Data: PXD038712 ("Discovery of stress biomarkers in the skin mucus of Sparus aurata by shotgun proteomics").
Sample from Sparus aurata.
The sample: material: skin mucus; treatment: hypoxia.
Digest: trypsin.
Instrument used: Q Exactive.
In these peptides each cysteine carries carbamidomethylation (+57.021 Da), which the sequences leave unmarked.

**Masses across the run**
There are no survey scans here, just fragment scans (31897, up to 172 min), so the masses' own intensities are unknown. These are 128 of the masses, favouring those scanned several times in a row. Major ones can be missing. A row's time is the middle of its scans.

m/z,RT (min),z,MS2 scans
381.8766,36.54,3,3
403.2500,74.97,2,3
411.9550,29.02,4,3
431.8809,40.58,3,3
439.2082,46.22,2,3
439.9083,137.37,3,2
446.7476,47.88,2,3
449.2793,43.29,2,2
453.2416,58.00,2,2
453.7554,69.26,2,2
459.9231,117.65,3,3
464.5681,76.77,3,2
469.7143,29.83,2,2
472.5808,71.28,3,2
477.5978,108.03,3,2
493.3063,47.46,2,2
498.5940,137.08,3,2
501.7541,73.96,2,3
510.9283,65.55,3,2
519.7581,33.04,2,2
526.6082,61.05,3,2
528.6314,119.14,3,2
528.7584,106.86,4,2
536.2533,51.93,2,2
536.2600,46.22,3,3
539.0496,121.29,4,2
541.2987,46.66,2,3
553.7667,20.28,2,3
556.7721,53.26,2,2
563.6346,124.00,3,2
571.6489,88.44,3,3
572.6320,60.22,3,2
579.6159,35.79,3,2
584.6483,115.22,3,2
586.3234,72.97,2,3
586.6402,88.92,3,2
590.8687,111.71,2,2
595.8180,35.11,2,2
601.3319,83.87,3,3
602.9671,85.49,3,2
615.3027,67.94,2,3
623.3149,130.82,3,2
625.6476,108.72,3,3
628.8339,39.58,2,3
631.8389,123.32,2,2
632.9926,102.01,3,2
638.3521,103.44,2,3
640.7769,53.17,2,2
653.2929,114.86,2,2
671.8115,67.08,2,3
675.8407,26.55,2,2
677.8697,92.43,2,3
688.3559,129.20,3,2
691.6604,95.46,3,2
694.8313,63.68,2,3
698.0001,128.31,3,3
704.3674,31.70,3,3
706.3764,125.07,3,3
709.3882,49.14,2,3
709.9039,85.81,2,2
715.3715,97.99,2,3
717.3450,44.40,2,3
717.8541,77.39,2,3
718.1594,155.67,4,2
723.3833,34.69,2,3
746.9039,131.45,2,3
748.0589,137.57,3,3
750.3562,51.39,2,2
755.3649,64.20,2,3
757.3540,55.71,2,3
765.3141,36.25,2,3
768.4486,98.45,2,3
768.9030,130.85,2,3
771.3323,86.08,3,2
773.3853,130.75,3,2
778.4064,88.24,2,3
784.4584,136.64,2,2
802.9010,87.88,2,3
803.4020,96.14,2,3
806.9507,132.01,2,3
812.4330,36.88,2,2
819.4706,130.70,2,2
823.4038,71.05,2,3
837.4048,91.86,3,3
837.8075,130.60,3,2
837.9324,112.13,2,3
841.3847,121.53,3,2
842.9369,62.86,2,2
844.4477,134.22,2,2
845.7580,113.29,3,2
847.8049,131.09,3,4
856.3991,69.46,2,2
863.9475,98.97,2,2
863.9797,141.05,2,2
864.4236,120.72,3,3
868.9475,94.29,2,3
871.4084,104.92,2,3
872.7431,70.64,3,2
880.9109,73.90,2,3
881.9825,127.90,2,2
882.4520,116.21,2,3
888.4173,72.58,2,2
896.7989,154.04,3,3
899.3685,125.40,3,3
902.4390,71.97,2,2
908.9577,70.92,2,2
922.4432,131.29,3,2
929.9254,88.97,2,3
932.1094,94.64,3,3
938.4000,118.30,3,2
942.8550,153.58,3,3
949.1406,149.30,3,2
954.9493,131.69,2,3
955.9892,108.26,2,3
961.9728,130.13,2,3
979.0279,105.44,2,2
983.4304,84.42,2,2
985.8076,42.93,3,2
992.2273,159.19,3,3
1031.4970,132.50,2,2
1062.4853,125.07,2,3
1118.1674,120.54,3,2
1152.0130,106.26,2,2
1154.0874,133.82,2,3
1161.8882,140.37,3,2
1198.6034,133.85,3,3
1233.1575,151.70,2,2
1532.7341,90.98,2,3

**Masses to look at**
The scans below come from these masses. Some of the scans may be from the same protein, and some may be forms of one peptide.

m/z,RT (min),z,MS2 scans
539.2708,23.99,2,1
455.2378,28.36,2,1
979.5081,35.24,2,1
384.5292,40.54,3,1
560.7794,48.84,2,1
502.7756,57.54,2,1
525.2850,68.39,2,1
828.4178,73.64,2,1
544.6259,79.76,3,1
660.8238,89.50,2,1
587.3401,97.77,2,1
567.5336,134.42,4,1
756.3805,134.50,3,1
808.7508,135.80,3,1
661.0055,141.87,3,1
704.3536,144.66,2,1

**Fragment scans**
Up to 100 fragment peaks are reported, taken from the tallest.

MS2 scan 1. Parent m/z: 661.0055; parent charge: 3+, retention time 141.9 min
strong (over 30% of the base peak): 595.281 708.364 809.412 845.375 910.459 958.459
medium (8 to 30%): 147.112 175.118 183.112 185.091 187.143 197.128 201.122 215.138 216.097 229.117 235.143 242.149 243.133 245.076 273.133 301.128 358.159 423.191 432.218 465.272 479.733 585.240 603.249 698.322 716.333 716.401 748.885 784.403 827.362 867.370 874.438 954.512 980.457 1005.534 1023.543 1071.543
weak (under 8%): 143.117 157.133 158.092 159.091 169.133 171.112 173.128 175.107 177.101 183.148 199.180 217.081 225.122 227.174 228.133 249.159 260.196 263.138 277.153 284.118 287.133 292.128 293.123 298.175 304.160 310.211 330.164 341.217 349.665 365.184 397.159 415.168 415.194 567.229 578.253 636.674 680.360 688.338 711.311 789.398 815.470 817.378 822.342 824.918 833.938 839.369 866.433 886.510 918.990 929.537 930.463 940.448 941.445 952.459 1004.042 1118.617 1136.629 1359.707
Matched peaks: 158.092 is y(1)-NH3; 175.118 is y(1); 187.143 is internal-TL-CO; 197.128 is internal-TL-H2O; 199.180 is internal-LL-CO; 215.138 is internal-TL; 225.122 is internal-LE-H2O; 227.174 is internal-LL; 243.133 is internal-LE; 249.159 is internal-LY-CO; 273.133 is a(2); 277.153 is internal-LY; 287.133 is y(2)-NH3; 292.128 is internal-YQ; 293.123 is b(5)-H2O++; 301.128 is b(2); 304.160 is y(2); 349.665 is b(6)-H2O++; 397.159 is b(3)-H2O; 415.168 is b(3); 415.194 is y(3)-NH3; 423.191 is b(7)++; 432.218 is y(3); 479.733 is b(8)++; 578.253 is y(4)-NH3; 585.240 is b(5)-H2O; 595.281 is y(4); 603.249 is b(5); 688.338 is a(6); 698.322 is b(6)-H2O; 708.364 is y(5); 716.333 is b(6); 809.412 is y(6); 817.378 is a(7); 827.362 is b(7)-H2O; 845.375 is b(7); 910.459 is y(7); 930.463 is a(8); 940.448 is b(8)-H2O; 958.459 is b(8); 1005.534 is y(8)-H2O; 1023.543 is y(8); 1071.543 is b(9); 1118.617 is y(9)-H2O; 1136.629 is y(9)
Match: HYNSTLELLTTLYQER, probability 0.99
From: Envoplakin-like (LOC115575925, A0A671TZM8)

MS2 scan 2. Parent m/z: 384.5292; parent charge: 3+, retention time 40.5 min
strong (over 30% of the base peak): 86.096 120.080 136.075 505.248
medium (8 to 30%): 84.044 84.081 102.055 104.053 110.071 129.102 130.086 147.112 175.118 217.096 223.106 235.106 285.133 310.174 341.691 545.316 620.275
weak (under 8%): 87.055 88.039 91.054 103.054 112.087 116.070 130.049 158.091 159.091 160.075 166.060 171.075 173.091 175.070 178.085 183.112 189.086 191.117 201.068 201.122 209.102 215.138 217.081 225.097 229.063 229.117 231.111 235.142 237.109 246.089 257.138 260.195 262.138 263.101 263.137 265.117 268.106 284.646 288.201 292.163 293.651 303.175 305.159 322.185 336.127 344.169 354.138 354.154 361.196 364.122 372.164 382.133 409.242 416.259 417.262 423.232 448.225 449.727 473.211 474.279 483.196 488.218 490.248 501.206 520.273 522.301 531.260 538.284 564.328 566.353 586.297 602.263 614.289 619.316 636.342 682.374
Matched peaks: 84.044 is E-H2O immonium; 84.081 is K-NH3 immonium; 86.096 is L/I immonium; 102.055 is E immonium; 110.071 is H immonium; 120.080 is F immonium; 129.102 is y(1)-H2O; 130.086 is y(1)-NH3; 136.075 is Y immonium; 147.112 is y(1); 189.086 is internal-SE-CO; 201.122 is internal-EV-CO; 217.081 is internal-SE; 225.097 is internal-HS; 229.117 is internal-EV; 235.142 is internal-VY-CO; 257.138 is a(2); 263.137 is internal-VY; 285.133 is b(2); 292.163 is y(2)-H2O; 310.174 is y(2); 336.127 is internal-HSE-H2O; 344.169 is a(3); 354.138 is internal-HSE; 354.154 is b(3)-H2O; 372.164 is b(3); 409.242 is y(3); 473.211 is a(4); 483.196 is b(4)-H2O; 501.206 is b(4); 520.273 is y(4)-H2O; 538.284 is y(4); 586.297 is a(5); 614.289 is b(5)
Match: FHSEIEVYK, probability 0.99
From: Envoplakin-like (LOC115575925, A0A671TZM8)

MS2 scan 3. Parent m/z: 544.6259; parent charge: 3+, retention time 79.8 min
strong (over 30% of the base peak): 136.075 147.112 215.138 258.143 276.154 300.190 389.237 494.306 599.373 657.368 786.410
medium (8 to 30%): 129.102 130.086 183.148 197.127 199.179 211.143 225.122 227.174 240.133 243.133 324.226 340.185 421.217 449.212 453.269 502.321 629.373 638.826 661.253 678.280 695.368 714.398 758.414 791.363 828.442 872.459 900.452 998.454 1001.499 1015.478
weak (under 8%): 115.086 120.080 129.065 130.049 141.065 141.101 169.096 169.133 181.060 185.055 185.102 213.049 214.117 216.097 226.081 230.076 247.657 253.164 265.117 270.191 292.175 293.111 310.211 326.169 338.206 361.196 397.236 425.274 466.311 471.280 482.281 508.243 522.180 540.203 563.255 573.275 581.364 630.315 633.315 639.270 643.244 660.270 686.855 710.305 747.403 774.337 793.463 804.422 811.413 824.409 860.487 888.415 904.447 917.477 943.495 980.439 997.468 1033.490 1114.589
Matched peaks: 129.102 is y(1)-H2O; 130.086 is y(1)-NH3; 136.075 is Y immonium; 147.112 is y(1); 183.148 is internal-PL-CO; 199.179 is internal-LI-CO; 211.143 is internal-PL; 215.138 is a(2); 225.122 is b(2)-H2O; 227.174 is internal-LI; 230.076 is internal-ND; 243.133 is b(2); 247.657 is b(4)-H2O++; 258.143 is y(2)-H2O; 265.117 is internal-YE-CO; 270.191 is internal-IR; 276.154 is y(2); 293.111 is internal-YE; 300.190 is y(5)++; 324.226 is internal-PLL; 326.169 is internal-DPL; 338.206 is b(3)-H2O; 389.237 is y(3); 449.212 is internal-RYE; 453.269 is internal-PLLE; 494.306 is b(4)-H2O; 502.321 is y(4); 508.243 is b(8)-H2O++; 522.180 is internal-YEND; 563.255 is internal-RYEN; 581.364 is y(5)-H2O; 599.373 is y(5); 630.315 is y(10)-NH3++; 638.826 is y(10)++; 657.368 is b(5)-H2O; 686.855 is y(11)-NH3++; 695.368 is y(11)++; 714.398 is y(6); 786.410 is b(6)-H2O; 804.422 is b(6); 811.413 is y(7)-NH3; 828.442 is y(7); 900.452 is b(7)-H2O; 1015.478 is b(8)-H2O; 1033.490 is b(8)
Match: ELIRYENDPLLEK, probability 0.99
From: Envoplakin-like (LOC115575925, A0A671TZM8)
Apparently also in the isolation window: DHSEAVAVGAVESSFK [z=3] - 540.203 is b(5); 639.270 is b(6); 710.305 is b(7); 824.409 is y(8)

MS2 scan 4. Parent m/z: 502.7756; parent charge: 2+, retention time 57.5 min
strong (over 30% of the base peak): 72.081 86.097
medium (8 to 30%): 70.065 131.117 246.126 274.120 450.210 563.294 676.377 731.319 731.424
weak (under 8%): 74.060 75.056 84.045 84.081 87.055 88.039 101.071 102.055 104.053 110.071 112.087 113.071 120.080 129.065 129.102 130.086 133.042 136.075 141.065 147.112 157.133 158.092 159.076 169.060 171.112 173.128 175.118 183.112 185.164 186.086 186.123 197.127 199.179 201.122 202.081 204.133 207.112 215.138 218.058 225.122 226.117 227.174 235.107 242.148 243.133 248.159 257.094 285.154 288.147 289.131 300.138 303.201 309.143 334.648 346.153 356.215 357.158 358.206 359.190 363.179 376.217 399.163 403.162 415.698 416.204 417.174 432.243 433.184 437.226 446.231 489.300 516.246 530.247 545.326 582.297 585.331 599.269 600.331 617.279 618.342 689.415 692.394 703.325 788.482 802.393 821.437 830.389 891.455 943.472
Matched peaks: 74.060 is T immonium; 84.045 is E-H2O immonium; 84.081 is K-NH3 immonium; 86.097 is L/I immonium; 101.071 is Q immonium; 102.055 is E immonium; 129.102 is y(1)-H2O; 130.086 is y(1)-NH3; 133.042 is C(cam) immonium; 147.112 is y(1); 246.126 is a(2); 248.159 is y(2); 274.120 is b(2); 356.215 is internal-LEL; 358.206 is y(3)-H2O; 359.190 is y(3)-NH3; 376.217 is y(3); 403.162 is internal-CLE; 437.226 is y(7)-H2O++; 446.231 is y(7)++; 489.300 is y(4); 516.246 is b(4); 600.331 is y(5)-H2O; 618.342 is y(5); 731.424 is y(6); 891.455 is y(7)
Match: ICLELQTK, probability 0.99
From: Envoplakin-like (LOC115575925, A0A671TZM8)
Apparently also in the isolation window: ANEFLEVGK [z=2] - 186.086 is b(2); 204.133 is y(2); 303.201 is y(3); 432.243 is y(4); 545.326 is y(5); 692.394 is y(6); 821.437 is y(7)

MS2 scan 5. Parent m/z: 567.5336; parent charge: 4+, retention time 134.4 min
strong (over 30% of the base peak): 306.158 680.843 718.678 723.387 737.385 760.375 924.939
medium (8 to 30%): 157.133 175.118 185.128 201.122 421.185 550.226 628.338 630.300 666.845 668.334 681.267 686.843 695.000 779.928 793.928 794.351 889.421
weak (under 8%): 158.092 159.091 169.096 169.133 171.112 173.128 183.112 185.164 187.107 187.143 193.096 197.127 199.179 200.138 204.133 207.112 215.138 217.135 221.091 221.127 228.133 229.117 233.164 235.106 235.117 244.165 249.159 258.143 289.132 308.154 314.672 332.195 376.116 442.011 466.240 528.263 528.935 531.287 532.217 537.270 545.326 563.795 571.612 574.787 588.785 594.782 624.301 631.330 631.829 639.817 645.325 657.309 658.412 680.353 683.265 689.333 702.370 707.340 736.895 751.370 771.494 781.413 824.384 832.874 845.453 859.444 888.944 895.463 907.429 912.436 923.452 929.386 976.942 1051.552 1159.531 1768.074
Matched peaks: 157.133 is a(2); 158.092 is y(1)-NH3; 175.118 is y(1); 185.128 is b(2); 207.112 is internal-YA-CO; 235.106 is internal-YA; 289.132 is y(2)-NH3; 306.158 is y(2); 376.116 is internal-MED; 421.185 is y(3); 528.263 is y(12)+++; 532.217 is y(4)-H2O; 550.226 is y(4); 563.795 is b(9)++; 645.325 is b(10)++; 657.309 is y(15)+++; 680.843 is b(11)++; 681.267 is y(5); 695.000 is y(16)+++; 718.678 is y(17)+++; 737.385 is b(12)++; 793.928 is b(13)++; 794.351 is y(6); 859.444 is b(14)++; 889.421 is y(7)-H2O; 907.429 is y(7); 976.942 is y(15)-NH3++
Match: IALEEERREYAILMEDMR, probability 0.99
From: Envoplakin-like (LOC115575925, A0A671TZM8)

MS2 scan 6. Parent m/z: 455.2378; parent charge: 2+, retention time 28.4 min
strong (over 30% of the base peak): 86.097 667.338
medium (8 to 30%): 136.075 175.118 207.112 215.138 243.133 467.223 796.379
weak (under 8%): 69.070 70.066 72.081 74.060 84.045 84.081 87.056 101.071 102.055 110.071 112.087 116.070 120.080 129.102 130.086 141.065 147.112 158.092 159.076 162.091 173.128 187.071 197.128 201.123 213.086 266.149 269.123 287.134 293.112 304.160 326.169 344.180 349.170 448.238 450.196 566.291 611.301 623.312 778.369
Matched peaks: 72.081 is V immonium; 74.060 is T immonium; 84.045 is E-H2O immonium; 86.097 is L/I immonium; 102.055 is E immonium; 112.087 is R-NH3 immonium; 136.075 is Y immonium; 158.092 is y(1)-NH3; 173.128 is internal-TV-CO; 175.118 is y(1); 201.123 is internal-TV; 215.138 is a(2); 243.133 is b(2); 287.134 is y(2)-NH3; 293.112 is internal-YE; 304.160 is y(2); 326.169 is b(3)-H2O; 344.180 is b(3); 450.196 is y(3)-NH3; 467.223 is y(3); 566.291 is y(4); 667.338 is y(5); 778.369 is y(6)-H2O; 796.379 is y(6)
Match: IETVYER, probability 0.99
From: Envoplakin-like (LOC115575925, A0A671TZM8)

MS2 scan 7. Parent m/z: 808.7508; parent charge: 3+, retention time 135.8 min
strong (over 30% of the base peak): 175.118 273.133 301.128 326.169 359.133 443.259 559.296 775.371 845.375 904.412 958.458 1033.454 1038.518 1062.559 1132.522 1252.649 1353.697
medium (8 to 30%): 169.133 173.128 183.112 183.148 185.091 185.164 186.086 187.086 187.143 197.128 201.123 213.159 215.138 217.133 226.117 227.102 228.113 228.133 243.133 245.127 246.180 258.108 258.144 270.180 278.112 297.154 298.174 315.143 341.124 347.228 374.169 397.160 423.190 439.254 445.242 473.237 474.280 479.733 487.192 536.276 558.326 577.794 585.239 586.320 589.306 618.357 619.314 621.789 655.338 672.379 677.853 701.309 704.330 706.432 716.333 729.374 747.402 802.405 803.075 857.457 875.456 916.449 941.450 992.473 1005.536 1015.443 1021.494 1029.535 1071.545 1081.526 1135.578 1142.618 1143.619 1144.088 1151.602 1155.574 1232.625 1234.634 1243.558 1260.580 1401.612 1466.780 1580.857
Against scan 1, the neutral mass is about 443.24 Da heavier. Shared peaks include scan 1's b(2), b(6), b(7), b(7)++, b(8), b(8)++ and b(9). Moved by the same mass: that scan's y(1) to 618.357 (y(5) here), y(2) to 747.402 (y(6) here), y(3) to 875.456 (y(7) here), y(4) to 1038.518 (y(8) here), y(5) to 1151.602 (y(9) here).
Matched peaks: 246.180 is y(2); 273.133 is a(2); 301.128 is b(2); 347.228 is y(3); 397.160 is b(3)-H2O; 423.190 is b(7)++; 479.733 is b(8)++; 536.276 is b(9)++; 577.794 is b(10)-H2O++; 585.239 is b(5)-H2O; 618.357 is y(5); 716.333 is b(6); 747.402 is y(6); 803.075 is p-NH3+++; 845.375 is b(7); 875.456 is y(7); 958.458 is b(8); 1005.536 is y(17)++; 1021.494 is y(8)-NH3; 1038.518 is y(8); 1062.559 is y(18)++; 1071.545 is b(9); 1081.526 is b(18)-NH3++; 1135.578 is y(19)-NH3++; 1144.088 is y(19)++; 1151.602 is y(9); 1155.574 is b(10)-NH3; 1234.634 is y(10)-H2O; 1252.649 is y(10); 1353.697 is y(11); 1466.780 is y(12)
Match: HYNSTLELLTTLYQERDTVK, probability 0.99
From: Envoplakin-like (LOC115575925, A0A671TZM8)
Apparently also in the isolation window: FPEVIINFPDPAQK [z=2] - 245.127 is b(2); 374.169 is b(3); 443.259 is y(4); 473.237 is b(4); 586.320 is b(5); 655.338 is y(6); 802.405 is y(7); 916.449 is y(8); 1029.535 is y(9); 1142.618 is y(10)

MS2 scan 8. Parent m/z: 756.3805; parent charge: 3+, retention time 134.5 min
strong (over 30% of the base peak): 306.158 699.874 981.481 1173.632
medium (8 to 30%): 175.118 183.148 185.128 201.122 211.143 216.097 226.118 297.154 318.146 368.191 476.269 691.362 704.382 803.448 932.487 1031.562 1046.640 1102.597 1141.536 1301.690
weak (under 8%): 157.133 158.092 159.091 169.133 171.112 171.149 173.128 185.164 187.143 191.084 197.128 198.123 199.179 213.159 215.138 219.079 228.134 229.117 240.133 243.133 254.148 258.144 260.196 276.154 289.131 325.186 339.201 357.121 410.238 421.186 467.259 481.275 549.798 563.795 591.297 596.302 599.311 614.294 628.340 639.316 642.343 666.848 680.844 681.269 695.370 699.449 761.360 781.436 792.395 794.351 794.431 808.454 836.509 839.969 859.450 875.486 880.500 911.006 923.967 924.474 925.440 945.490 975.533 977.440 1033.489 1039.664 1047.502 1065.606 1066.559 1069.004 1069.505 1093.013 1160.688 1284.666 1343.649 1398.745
Same neutral mass as scan 5, in a different charge state and at about the same time. The peaks in common include that scan's b(9)++, b(11)++, b(14)++, y(1), y(2), y(3), y(5) and y(6).
Matched peaks: 157.133 is a(2); 158.092 is y(1)-NH3; 175.118 is y(1); 185.128 is b(2); 289.131 is y(2)-NH3; 306.158 is y(2); 421.186 is y(3); 563.795 is b(9)++; 680.844 is b(11)++; 681.269 is y(5); 794.351 is y(6); 859.450 is b(14)++; 923.967 is b(15)++; 924.474 is b(15)++ iso1; 981.481 is b(16)++; 1033.489 is y(16)-NH3++; 1069.004 is y(17)-NH3++; 1069.505 is y(17)-NH3++ iso1; 1141.536 is y(9); 1343.649 is b(11)-NH3
Match: IALEEERREYAILMEDMR, probability 0.98
From: Envoplakin-like (LOC115575925, A0A671TZM8)

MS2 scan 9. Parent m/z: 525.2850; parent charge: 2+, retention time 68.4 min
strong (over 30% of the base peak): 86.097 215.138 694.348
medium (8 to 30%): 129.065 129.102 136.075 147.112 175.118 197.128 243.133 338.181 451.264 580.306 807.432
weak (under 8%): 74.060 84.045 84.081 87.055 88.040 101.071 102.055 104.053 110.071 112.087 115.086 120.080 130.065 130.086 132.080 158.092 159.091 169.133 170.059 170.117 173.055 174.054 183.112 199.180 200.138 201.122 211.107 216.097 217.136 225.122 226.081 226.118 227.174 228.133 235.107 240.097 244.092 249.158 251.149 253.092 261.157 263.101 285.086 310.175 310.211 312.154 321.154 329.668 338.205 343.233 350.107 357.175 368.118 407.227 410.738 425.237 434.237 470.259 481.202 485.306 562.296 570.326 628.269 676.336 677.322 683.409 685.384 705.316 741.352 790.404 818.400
Matched peaks: 84.045 is E-H2O immonium; 86.097 is L/I immonium; 87.055 is N immonium; 102.055 is a(1); 112.087 is R-NH3 immonium; 136.075 is Y immonium; 158.092 is y(1)-NH3; 175.118 is y(1); 199.180 is internal-II-CO; 200.138 is internal-IN-CO; 215.138 is a(2); 216.097 is internal-NE-CO; 225.122 is b(2)-H2O; 226.081 is internal-NE-H2O; 227.174 is internal-II; 228.133 is internal-IN; 243.133 is b(2); 244.092 is internal-NE; 321.154 is y(2)-NH3; 338.181 is y(2); 338.205 is b(3)-H2O; 357.175 is internal-INE; 434.237 is y(3)-NH3; 451.264 is y(3); 470.259 is b(4); 562.296 is y(4)-H2O; 580.306 is y(4); 676.336 is y(5)-H2O; 677.322 is y(5)-NH3; 694.348 is y(5); 790.404 is y(6)-NH3; 807.432 is y(6)
Match: EIINELYR, probability 0.50; else EIINEIYR, probability 0.50
From: Envoplakin-like (LOC115575925, A0A671TZM8)

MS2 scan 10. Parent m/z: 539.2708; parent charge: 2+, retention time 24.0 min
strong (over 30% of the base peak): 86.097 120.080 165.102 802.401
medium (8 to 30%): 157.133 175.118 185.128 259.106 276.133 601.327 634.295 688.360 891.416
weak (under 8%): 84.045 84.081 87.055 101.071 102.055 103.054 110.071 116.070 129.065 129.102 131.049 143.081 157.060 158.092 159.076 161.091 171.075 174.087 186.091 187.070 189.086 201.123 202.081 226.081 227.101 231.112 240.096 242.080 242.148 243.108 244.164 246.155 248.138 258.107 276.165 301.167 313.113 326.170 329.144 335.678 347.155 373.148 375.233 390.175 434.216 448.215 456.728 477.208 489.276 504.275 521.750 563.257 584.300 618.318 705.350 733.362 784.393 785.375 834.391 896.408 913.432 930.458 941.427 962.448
Matched peaks: 84.045 is E-H2O immonium; 87.055 is N immonium; 101.071 is Q immonium; 102.055 is E immonium; 120.080 is F immonium; 158.092 is y(1)-NH3; 174.087 is internal-NS-CO; 175.118 is y(1); 201.123 is internal-VT; 202.081 is internal-NS; 227.101 is internal-PE; 243.108 is internal-QN; 248.138 is a(2); 259.106 is b(2)-NH3; 276.133 is b(2); 276.165 is y(2); 301.167 is y(5)++; 326.170 is internal-PEV; 335.678 is y(6)-H2O++; 373.148 is b(3)-NH3; 375.233 is y(3); 390.175 is b(3); 456.728 is y(8)-H2O++; 477.208 is b(4); 504.275 is y(4); 584.300 is y(5)-NH3; 601.327 is y(5); 688.360 is y(6); 784.393 is y(7)-H2O; 785.375 is y(7)-NH3; 802.401 is y(7); 913.432 is y(8)-NH3; 930.458 is y(8)
Match: FQNSPEVTR, probability 0.99
From: Envoplakin-like (LOC115575925, A0A671TZM8)

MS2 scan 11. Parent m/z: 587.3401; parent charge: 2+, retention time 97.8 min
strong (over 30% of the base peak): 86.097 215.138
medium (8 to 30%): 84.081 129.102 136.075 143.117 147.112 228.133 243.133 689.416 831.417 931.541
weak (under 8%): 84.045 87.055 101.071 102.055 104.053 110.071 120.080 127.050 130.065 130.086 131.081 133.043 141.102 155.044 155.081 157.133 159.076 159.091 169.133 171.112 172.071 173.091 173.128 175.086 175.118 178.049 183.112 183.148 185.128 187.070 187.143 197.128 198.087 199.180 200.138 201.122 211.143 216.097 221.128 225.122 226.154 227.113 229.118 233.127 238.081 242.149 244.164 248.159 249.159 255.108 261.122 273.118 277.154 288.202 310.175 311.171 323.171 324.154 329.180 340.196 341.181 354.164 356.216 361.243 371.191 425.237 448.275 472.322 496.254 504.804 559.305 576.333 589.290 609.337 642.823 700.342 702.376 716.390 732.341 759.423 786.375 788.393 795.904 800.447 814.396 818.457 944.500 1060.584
Matched peaks: 84.045 is E-H2O immonium; 84.081 is K-NH3 immonium; 86.097 is L/I immonium; 101.071 is Q immonium; 102.055 is E immonium; 129.102 is y(1)-H2O; 130.086 is y(1)-NH3; 147.112 is y(1); 173.128 is internal-SL-CO; 183.112 is internal-SL-H2O; 198.087 is internal-QS-H2O; 201.122 is internal-SL; 215.138 is a(2); 216.097 is internal-QS; 225.122 is b(2)-H2O; 242.149 is internal-LQ; 243.133 is b(2); 248.159 is y(2); 311.171 is internal-LQS-H2O; 329.180 is internal-LQS; 356.216 is b(3); 361.243 is y(3); 371.191 is internal-ELQ; 448.275 is y(4); 559.305 is y(5)-NH3; 576.333 is y(5); 689.416 is y(6); 800.447 is y(7)-H2O; 818.457 is y(7); 931.541 is y(8); 1060.584 is y(9)
Match: LELELQSLTK, probability 0.99
From: Envoplakin-like (LOC115575925, A0A671TZM8)
Apparently also in the isolation window: GGIIDEDALLR [z=2] - 175.118 is y(1); 228.133 is b(3); 288.202 is y(2); 472.322 is y(4); 716.390 is y(6); 831.417 is y(7); 944.500 is y(8)

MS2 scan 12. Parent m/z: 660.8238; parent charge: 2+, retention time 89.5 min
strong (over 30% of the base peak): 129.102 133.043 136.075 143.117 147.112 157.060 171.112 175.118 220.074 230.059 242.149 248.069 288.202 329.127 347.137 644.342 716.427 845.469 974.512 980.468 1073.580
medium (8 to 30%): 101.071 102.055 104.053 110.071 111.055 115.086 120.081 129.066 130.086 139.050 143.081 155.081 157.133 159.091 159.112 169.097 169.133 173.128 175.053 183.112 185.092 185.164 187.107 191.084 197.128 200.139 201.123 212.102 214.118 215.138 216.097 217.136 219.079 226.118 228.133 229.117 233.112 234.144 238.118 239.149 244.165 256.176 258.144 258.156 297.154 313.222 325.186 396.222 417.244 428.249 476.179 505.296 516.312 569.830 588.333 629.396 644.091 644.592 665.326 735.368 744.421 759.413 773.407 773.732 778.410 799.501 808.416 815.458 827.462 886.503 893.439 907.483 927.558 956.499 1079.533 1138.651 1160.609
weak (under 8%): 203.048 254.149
Matched peaks: 102.055 is E immonium; 133.043 is a(1); 175.118 is y(1); 220.074 is a(2); 230.059 is b(2)-H2O; 248.069 is b(2); 288.202 is y(2); 329.127 is b(3)-H2O; 347.137 is b(3); 417.244 is y(3); 476.179 is b(4); 516.312 is y(4); 629.396 is y(5); 716.427 is y(6); 827.462 is y(7)-H2O; 845.469 is y(7); 956.499 is y(8)-H2O; 974.512 is y(8); 1073.580 is y(9); 1160.609 is y(10)
Match: CSVEESLVELR, probability 0.99
From: Envoplakin-like (LOC115575925, A0A671TZM8)

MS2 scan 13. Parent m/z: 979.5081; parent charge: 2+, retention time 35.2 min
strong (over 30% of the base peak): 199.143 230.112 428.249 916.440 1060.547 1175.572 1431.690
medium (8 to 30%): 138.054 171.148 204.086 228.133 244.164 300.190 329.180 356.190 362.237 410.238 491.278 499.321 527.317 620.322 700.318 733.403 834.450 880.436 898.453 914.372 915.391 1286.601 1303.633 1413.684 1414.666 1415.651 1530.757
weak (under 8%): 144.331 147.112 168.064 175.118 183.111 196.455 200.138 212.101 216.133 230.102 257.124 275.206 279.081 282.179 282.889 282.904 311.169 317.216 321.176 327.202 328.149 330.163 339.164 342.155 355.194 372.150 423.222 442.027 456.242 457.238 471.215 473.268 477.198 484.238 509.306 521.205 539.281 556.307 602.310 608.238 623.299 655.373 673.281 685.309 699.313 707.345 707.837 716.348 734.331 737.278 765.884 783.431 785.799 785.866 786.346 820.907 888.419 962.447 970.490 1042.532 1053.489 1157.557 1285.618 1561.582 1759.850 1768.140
Matched peaks: 147.112 is y(1); 171.148 is a(2); 199.143 is b(2); 200.138 is internal-QV-CO; 212.101 is internal-TQ-H2O; 216.133 is internal-SK; 228.133 is internal-QV; 230.112 is internal-TQ; 257.124 is internal-QQ; 275.206 is y(2); 282.179 is b(3)-H2O; 300.190 is b(3); 311.169 is internal-VTQ-H2O; 328.149 is internal-PET; 329.180 is internal-VTQ; 356.190 is internal-QVQ; 362.237 is y(3); 372.150 is internal-QQD; 410.238 is b(4)-H2O; 428.249 is b(4); 457.238 is internal-TQVQ; 471.215 is internal-VQQD; 473.268 is y(4)-H2O; 491.278 is y(4); 499.321 is a(5); 509.306 is b(5)-H2O; 527.317 is b(5); 602.310 is y(5)-H2O; 620.322 is y(5); 655.373 is b(6); 699.313 is internal-PETLEE; 707.345 is y(12)-H2O++; 707.837 is y(12)-NH3++; 716.348 is y(12)++; 733.403 is y(6); 765.884 is y(13)++; 783.431 is b(7); 820.907 is y(14)-H2O++; 834.450 is y(7); 880.436 is y(15)++; 898.453 is b(8); 970.490 is p-H2O++; 1042.532 is y(9)-H2O; 1060.547 is y(9); 1157.557 is y(10)-H2O; 1175.572 is y(10); 1285.618 is y(11)-H2O; 1286.601 is y(11)-NH3; 1303.633 is y(11); 1413.684 is y(12)-H2O; 1414.666 is y(12)-NH3; 1431.690 is y(12); 1530.757 is y(13); 1759.850 is y(15)
Match: VVTQVQQDPETLEESKK, probability 0.99
From: Envoplakin-like (LOC115575925, A0A671TZM8)

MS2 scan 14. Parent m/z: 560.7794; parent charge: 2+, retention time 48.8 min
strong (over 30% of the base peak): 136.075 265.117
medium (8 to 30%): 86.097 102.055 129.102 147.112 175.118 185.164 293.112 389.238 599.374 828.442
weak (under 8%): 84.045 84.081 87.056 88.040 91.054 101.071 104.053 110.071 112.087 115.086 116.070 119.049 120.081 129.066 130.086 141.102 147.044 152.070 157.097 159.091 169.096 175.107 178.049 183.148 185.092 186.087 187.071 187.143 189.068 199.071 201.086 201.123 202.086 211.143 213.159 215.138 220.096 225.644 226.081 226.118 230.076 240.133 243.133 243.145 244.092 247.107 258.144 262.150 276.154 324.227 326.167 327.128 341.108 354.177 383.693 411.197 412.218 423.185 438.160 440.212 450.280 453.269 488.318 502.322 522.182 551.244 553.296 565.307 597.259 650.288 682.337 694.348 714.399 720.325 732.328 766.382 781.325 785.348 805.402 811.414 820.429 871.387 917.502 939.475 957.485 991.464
Against scan 3, this peptide measures about 511.31 Da lighter. Recurring here: that scan's y(1), y(2), y(3), y(4), y(5), y(6) and y(7). Moved by the same mass: that scan's b(6) to 293.112 (b(2) here), b(8) to 522.182 (b(4) here).
Matched peaks: 84.045 is E-H2O immonium; 84.081 is K-NH3 immonium; 86.097 is L/I immonium; 87.056 is N immonium; 88.040 is D immonium; 102.055 is E immonium; 129.102 is y(1)-H2O; 130.086 is y(1)-NH3; 136.075 is Y immonium; 147.112 is y(1); 183.148 is internal-PL-CO; 211.143 is internal-PL; 215.138 is internal-LE-CO; 226.081 is internal-EN-H2O; 230.076 is internal-ND; 243.133 is internal-LE; 244.092 is internal-EN; 258.144 is y(2)-H2O; 265.117 is a(2); 276.154 is y(2); 293.112 is b(2); 324.227 is internal-PLL; 326.167 is internal-DPL; 327.128 is internal-NDP; 389.238 is y(3); 440.212 is internal-NDPL; 453.269 is internal-PLLE; 502.322 is y(4); 522.182 is b(4); 599.374 is y(5); 714.399 is y(6); 811.414 is y(7)-NH3; 828.442 is y(7); 939.475 is y(8)-H2O; 957.485 is y(8)
Match: YENDPLLEK, probability 0.99
From: Envoplakin-like (LOC115575925, A0A671TZM8)

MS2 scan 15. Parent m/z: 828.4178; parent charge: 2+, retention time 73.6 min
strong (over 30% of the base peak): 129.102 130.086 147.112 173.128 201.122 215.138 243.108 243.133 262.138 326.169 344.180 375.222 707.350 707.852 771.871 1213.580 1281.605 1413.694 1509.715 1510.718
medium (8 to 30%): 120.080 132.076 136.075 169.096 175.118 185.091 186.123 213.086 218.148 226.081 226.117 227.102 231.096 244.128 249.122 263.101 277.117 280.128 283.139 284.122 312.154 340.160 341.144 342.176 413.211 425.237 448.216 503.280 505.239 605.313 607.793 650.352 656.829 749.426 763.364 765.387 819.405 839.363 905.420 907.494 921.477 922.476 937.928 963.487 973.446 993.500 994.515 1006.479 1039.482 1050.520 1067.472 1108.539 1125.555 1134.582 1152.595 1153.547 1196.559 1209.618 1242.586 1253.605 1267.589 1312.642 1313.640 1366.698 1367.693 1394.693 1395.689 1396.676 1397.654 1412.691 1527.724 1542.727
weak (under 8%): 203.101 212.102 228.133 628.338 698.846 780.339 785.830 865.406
Compared with scan 6, this peptide measures about 746.36 Da heavier. The peaks in common include that scan's b(2) and b(3). Shifted by that mass: that scan's y(1) to 921.477 (y(7) here), y(2) to 1050.520 (y(8) here), y(3) to 1213.580 (y(9) here), y(4) to 1312.642 (y(10) here), y(5) to 1413.694 (y(11) here).
Matched peaks: 120.080 is F immonium; 129.102 is y(1)-H2O; 130.086 is y(1)-NH3; 136.075 is Y immonium; 147.112 is y(1); 173.128 is internal-TV-CO; 201.122 is internal-TV; 203.101 is internal-ET-CO; 213.086 is internal-ET-H2O; 215.138 is a(2); 231.096 is internal-ET; 243.133 is b(2); 244.128 is y(2)-H2O; 262.138 is y(2); 263.101 is internal-DF; 326.169 is b(3)-H2O; 344.180 is b(3); 375.222 is y(3); 425.237 is b(4)-H2O; 503.280 is y(4); 650.352 is y(5); 656.829 is y(10)++; 707.350 is y(11)++; 707.852 is y(11)++ iso1; 763.364 is y(12)-NH3++; 771.871 is y(12)++; 819.405 is p-H2O++; 921.477 is y(7); 922.476 is y(7) iso1; 1006.479 is b(8); 1050.520 is y(8); 1125.555 is a(9); 1153.547 is b(9); 1196.559 is y(9)-NH3; 1213.580 is y(9); 1253.605 is a(10); 1281.605 is b(10); 1312.642 is y(10); 1313.640 is y(10) iso1; 1366.698 is a(11); 1367.693 is a(11) iso1; 1394.693 is b(11); 1395.689 is y(11)-H2O; 1396.676 is y(11)-NH3; 1413.694 is y(11); 1509.715 is b(12); 1510.718 is b(12) iso1; 1542.727 is y(12)
Match: IETVYERDFQLDK, probability 0.99
From: Envoplakin-like (LOC115575925, A0A671TZM8)

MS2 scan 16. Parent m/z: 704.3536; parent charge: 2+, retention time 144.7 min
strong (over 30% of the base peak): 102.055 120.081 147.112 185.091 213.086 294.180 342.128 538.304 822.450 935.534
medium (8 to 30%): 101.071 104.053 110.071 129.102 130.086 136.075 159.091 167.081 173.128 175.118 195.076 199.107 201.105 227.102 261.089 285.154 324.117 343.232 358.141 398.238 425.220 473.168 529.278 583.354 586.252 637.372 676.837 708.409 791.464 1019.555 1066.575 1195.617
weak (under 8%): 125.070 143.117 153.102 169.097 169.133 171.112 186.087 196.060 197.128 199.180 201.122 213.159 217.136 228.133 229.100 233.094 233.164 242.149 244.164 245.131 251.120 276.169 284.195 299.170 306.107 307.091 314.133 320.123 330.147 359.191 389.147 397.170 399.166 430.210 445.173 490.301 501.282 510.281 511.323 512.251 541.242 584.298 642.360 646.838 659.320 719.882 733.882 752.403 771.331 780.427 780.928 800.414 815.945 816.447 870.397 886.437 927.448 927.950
Matched peaks: 102.055 is E immonium; 104.053 is M immonium; 120.081 is F immonium; 129.102 is y(1)-H2O; 130.086 is y(1)-NH3; 143.117 is internal-AV-CO; 147.112 is y(1); 171.112 is internal-AV; 185.091 is a(2); 186.087 is internal-NA; 195.076 is b(2)-H2O; 199.107 is internal-PE-CO; 213.086 is b(2); 213.159 is internal-VL; 217.136 is internal-ML-CO; 227.102 is internal-PE; 228.133 is internal-LN; 233.094 is internal-EM-CO; 245.131 is internal-ML; 261.089 is internal-EM; 276.169 is y(2)-H2O; 284.195 is internal-AVL; 285.154 is internal-NAV; 294.180 is y(2); 299.170 is internal-LNA; 314.133 is a(3); 324.117 is b(3)-H2O; 342.128 is b(3); 358.141 is internal-PEM; 398.238 is internal-LNAV; 425.220 is y(3); 430.210 is internal-MLNA; 445.173 is a(4); 473.168 is b(4); 538.304 is y(4); 586.252 is b(5); 637.372 is y(5); 646.838 is y(11)++; 708.409 is y(6); 771.331 is b(7); 822.450 is y(7); 870.397 is b(8); 935.534 is y(8); 1066.575 is y(9); 1195.617 is y(10)
Match: DPEMLNAVLMFK, probability 0.99
From: Envoplakin-like (LOC115575925, A0A671TZM8)

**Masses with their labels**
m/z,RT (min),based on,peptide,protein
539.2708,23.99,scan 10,FQNSPEVTR,Envoplakin-like (A0A671TZM8)
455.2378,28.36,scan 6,IETVYER,Envoplakin-like (A0A671TZM8)
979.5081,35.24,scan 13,VVTQVQQDPETLEESKK,Envoplakin-like (A0A671TZM8)
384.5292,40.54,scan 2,FHSEIEVYK,Envoplakin-like (A0A671TZM8)
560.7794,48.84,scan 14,YENDPLLEK,Envoplakin-like (A0A671TZM8)
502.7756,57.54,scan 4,ICLELQTK,Envoplakin-like (A0A671TZM8)
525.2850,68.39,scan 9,EIINELYR (I or L uncertain),Envoplakin-like (A0A671TZM8)
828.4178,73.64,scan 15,IETVYERDFQLDK,Envoplakin-like (A0A671TZM8)
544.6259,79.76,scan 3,ELIRYENDPLLEK,Envoplakin-like (A0A671TZM8)
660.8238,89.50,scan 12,CSVEESLVELR,Envoplakin-like (A0A671TZM8)
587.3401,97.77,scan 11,LELELQSLTK,Envoplakin-like (A0A671TZM8)
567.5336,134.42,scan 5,IALEEERREYAILMEDMR,Envoplakin-like (A0A671TZM8)
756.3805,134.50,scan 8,IALEEERREYAILMEDMR,Envoplakin-like (A0A671TZM8)
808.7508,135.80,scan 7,HYNSTLELLTTLYQERDTVK,Envoplakin-like (A0A671TZM8)
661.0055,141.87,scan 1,HYNSTLELLTTLYQER,Envoplakin-like (A0A671TZM8)
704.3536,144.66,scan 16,DPEMLNAVLMFK,Envoplakin-like (A0A671TZM8)

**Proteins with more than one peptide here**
- Scans 1, 2, 3, 4, 5, 6, 7, 8, 9, 10, 11, 12, 13, 14, 15 and 16: 15 peptides of Envoplakin-like (LOC115575925, A0A671TZM8). These scans cover residues 649-658, 670-678, 697-709, 721-728, 764-775, 817-833, 836-853, 873-880, 939-947, 962-981, 995-1007 and 1024-1034 of its 1709 residues.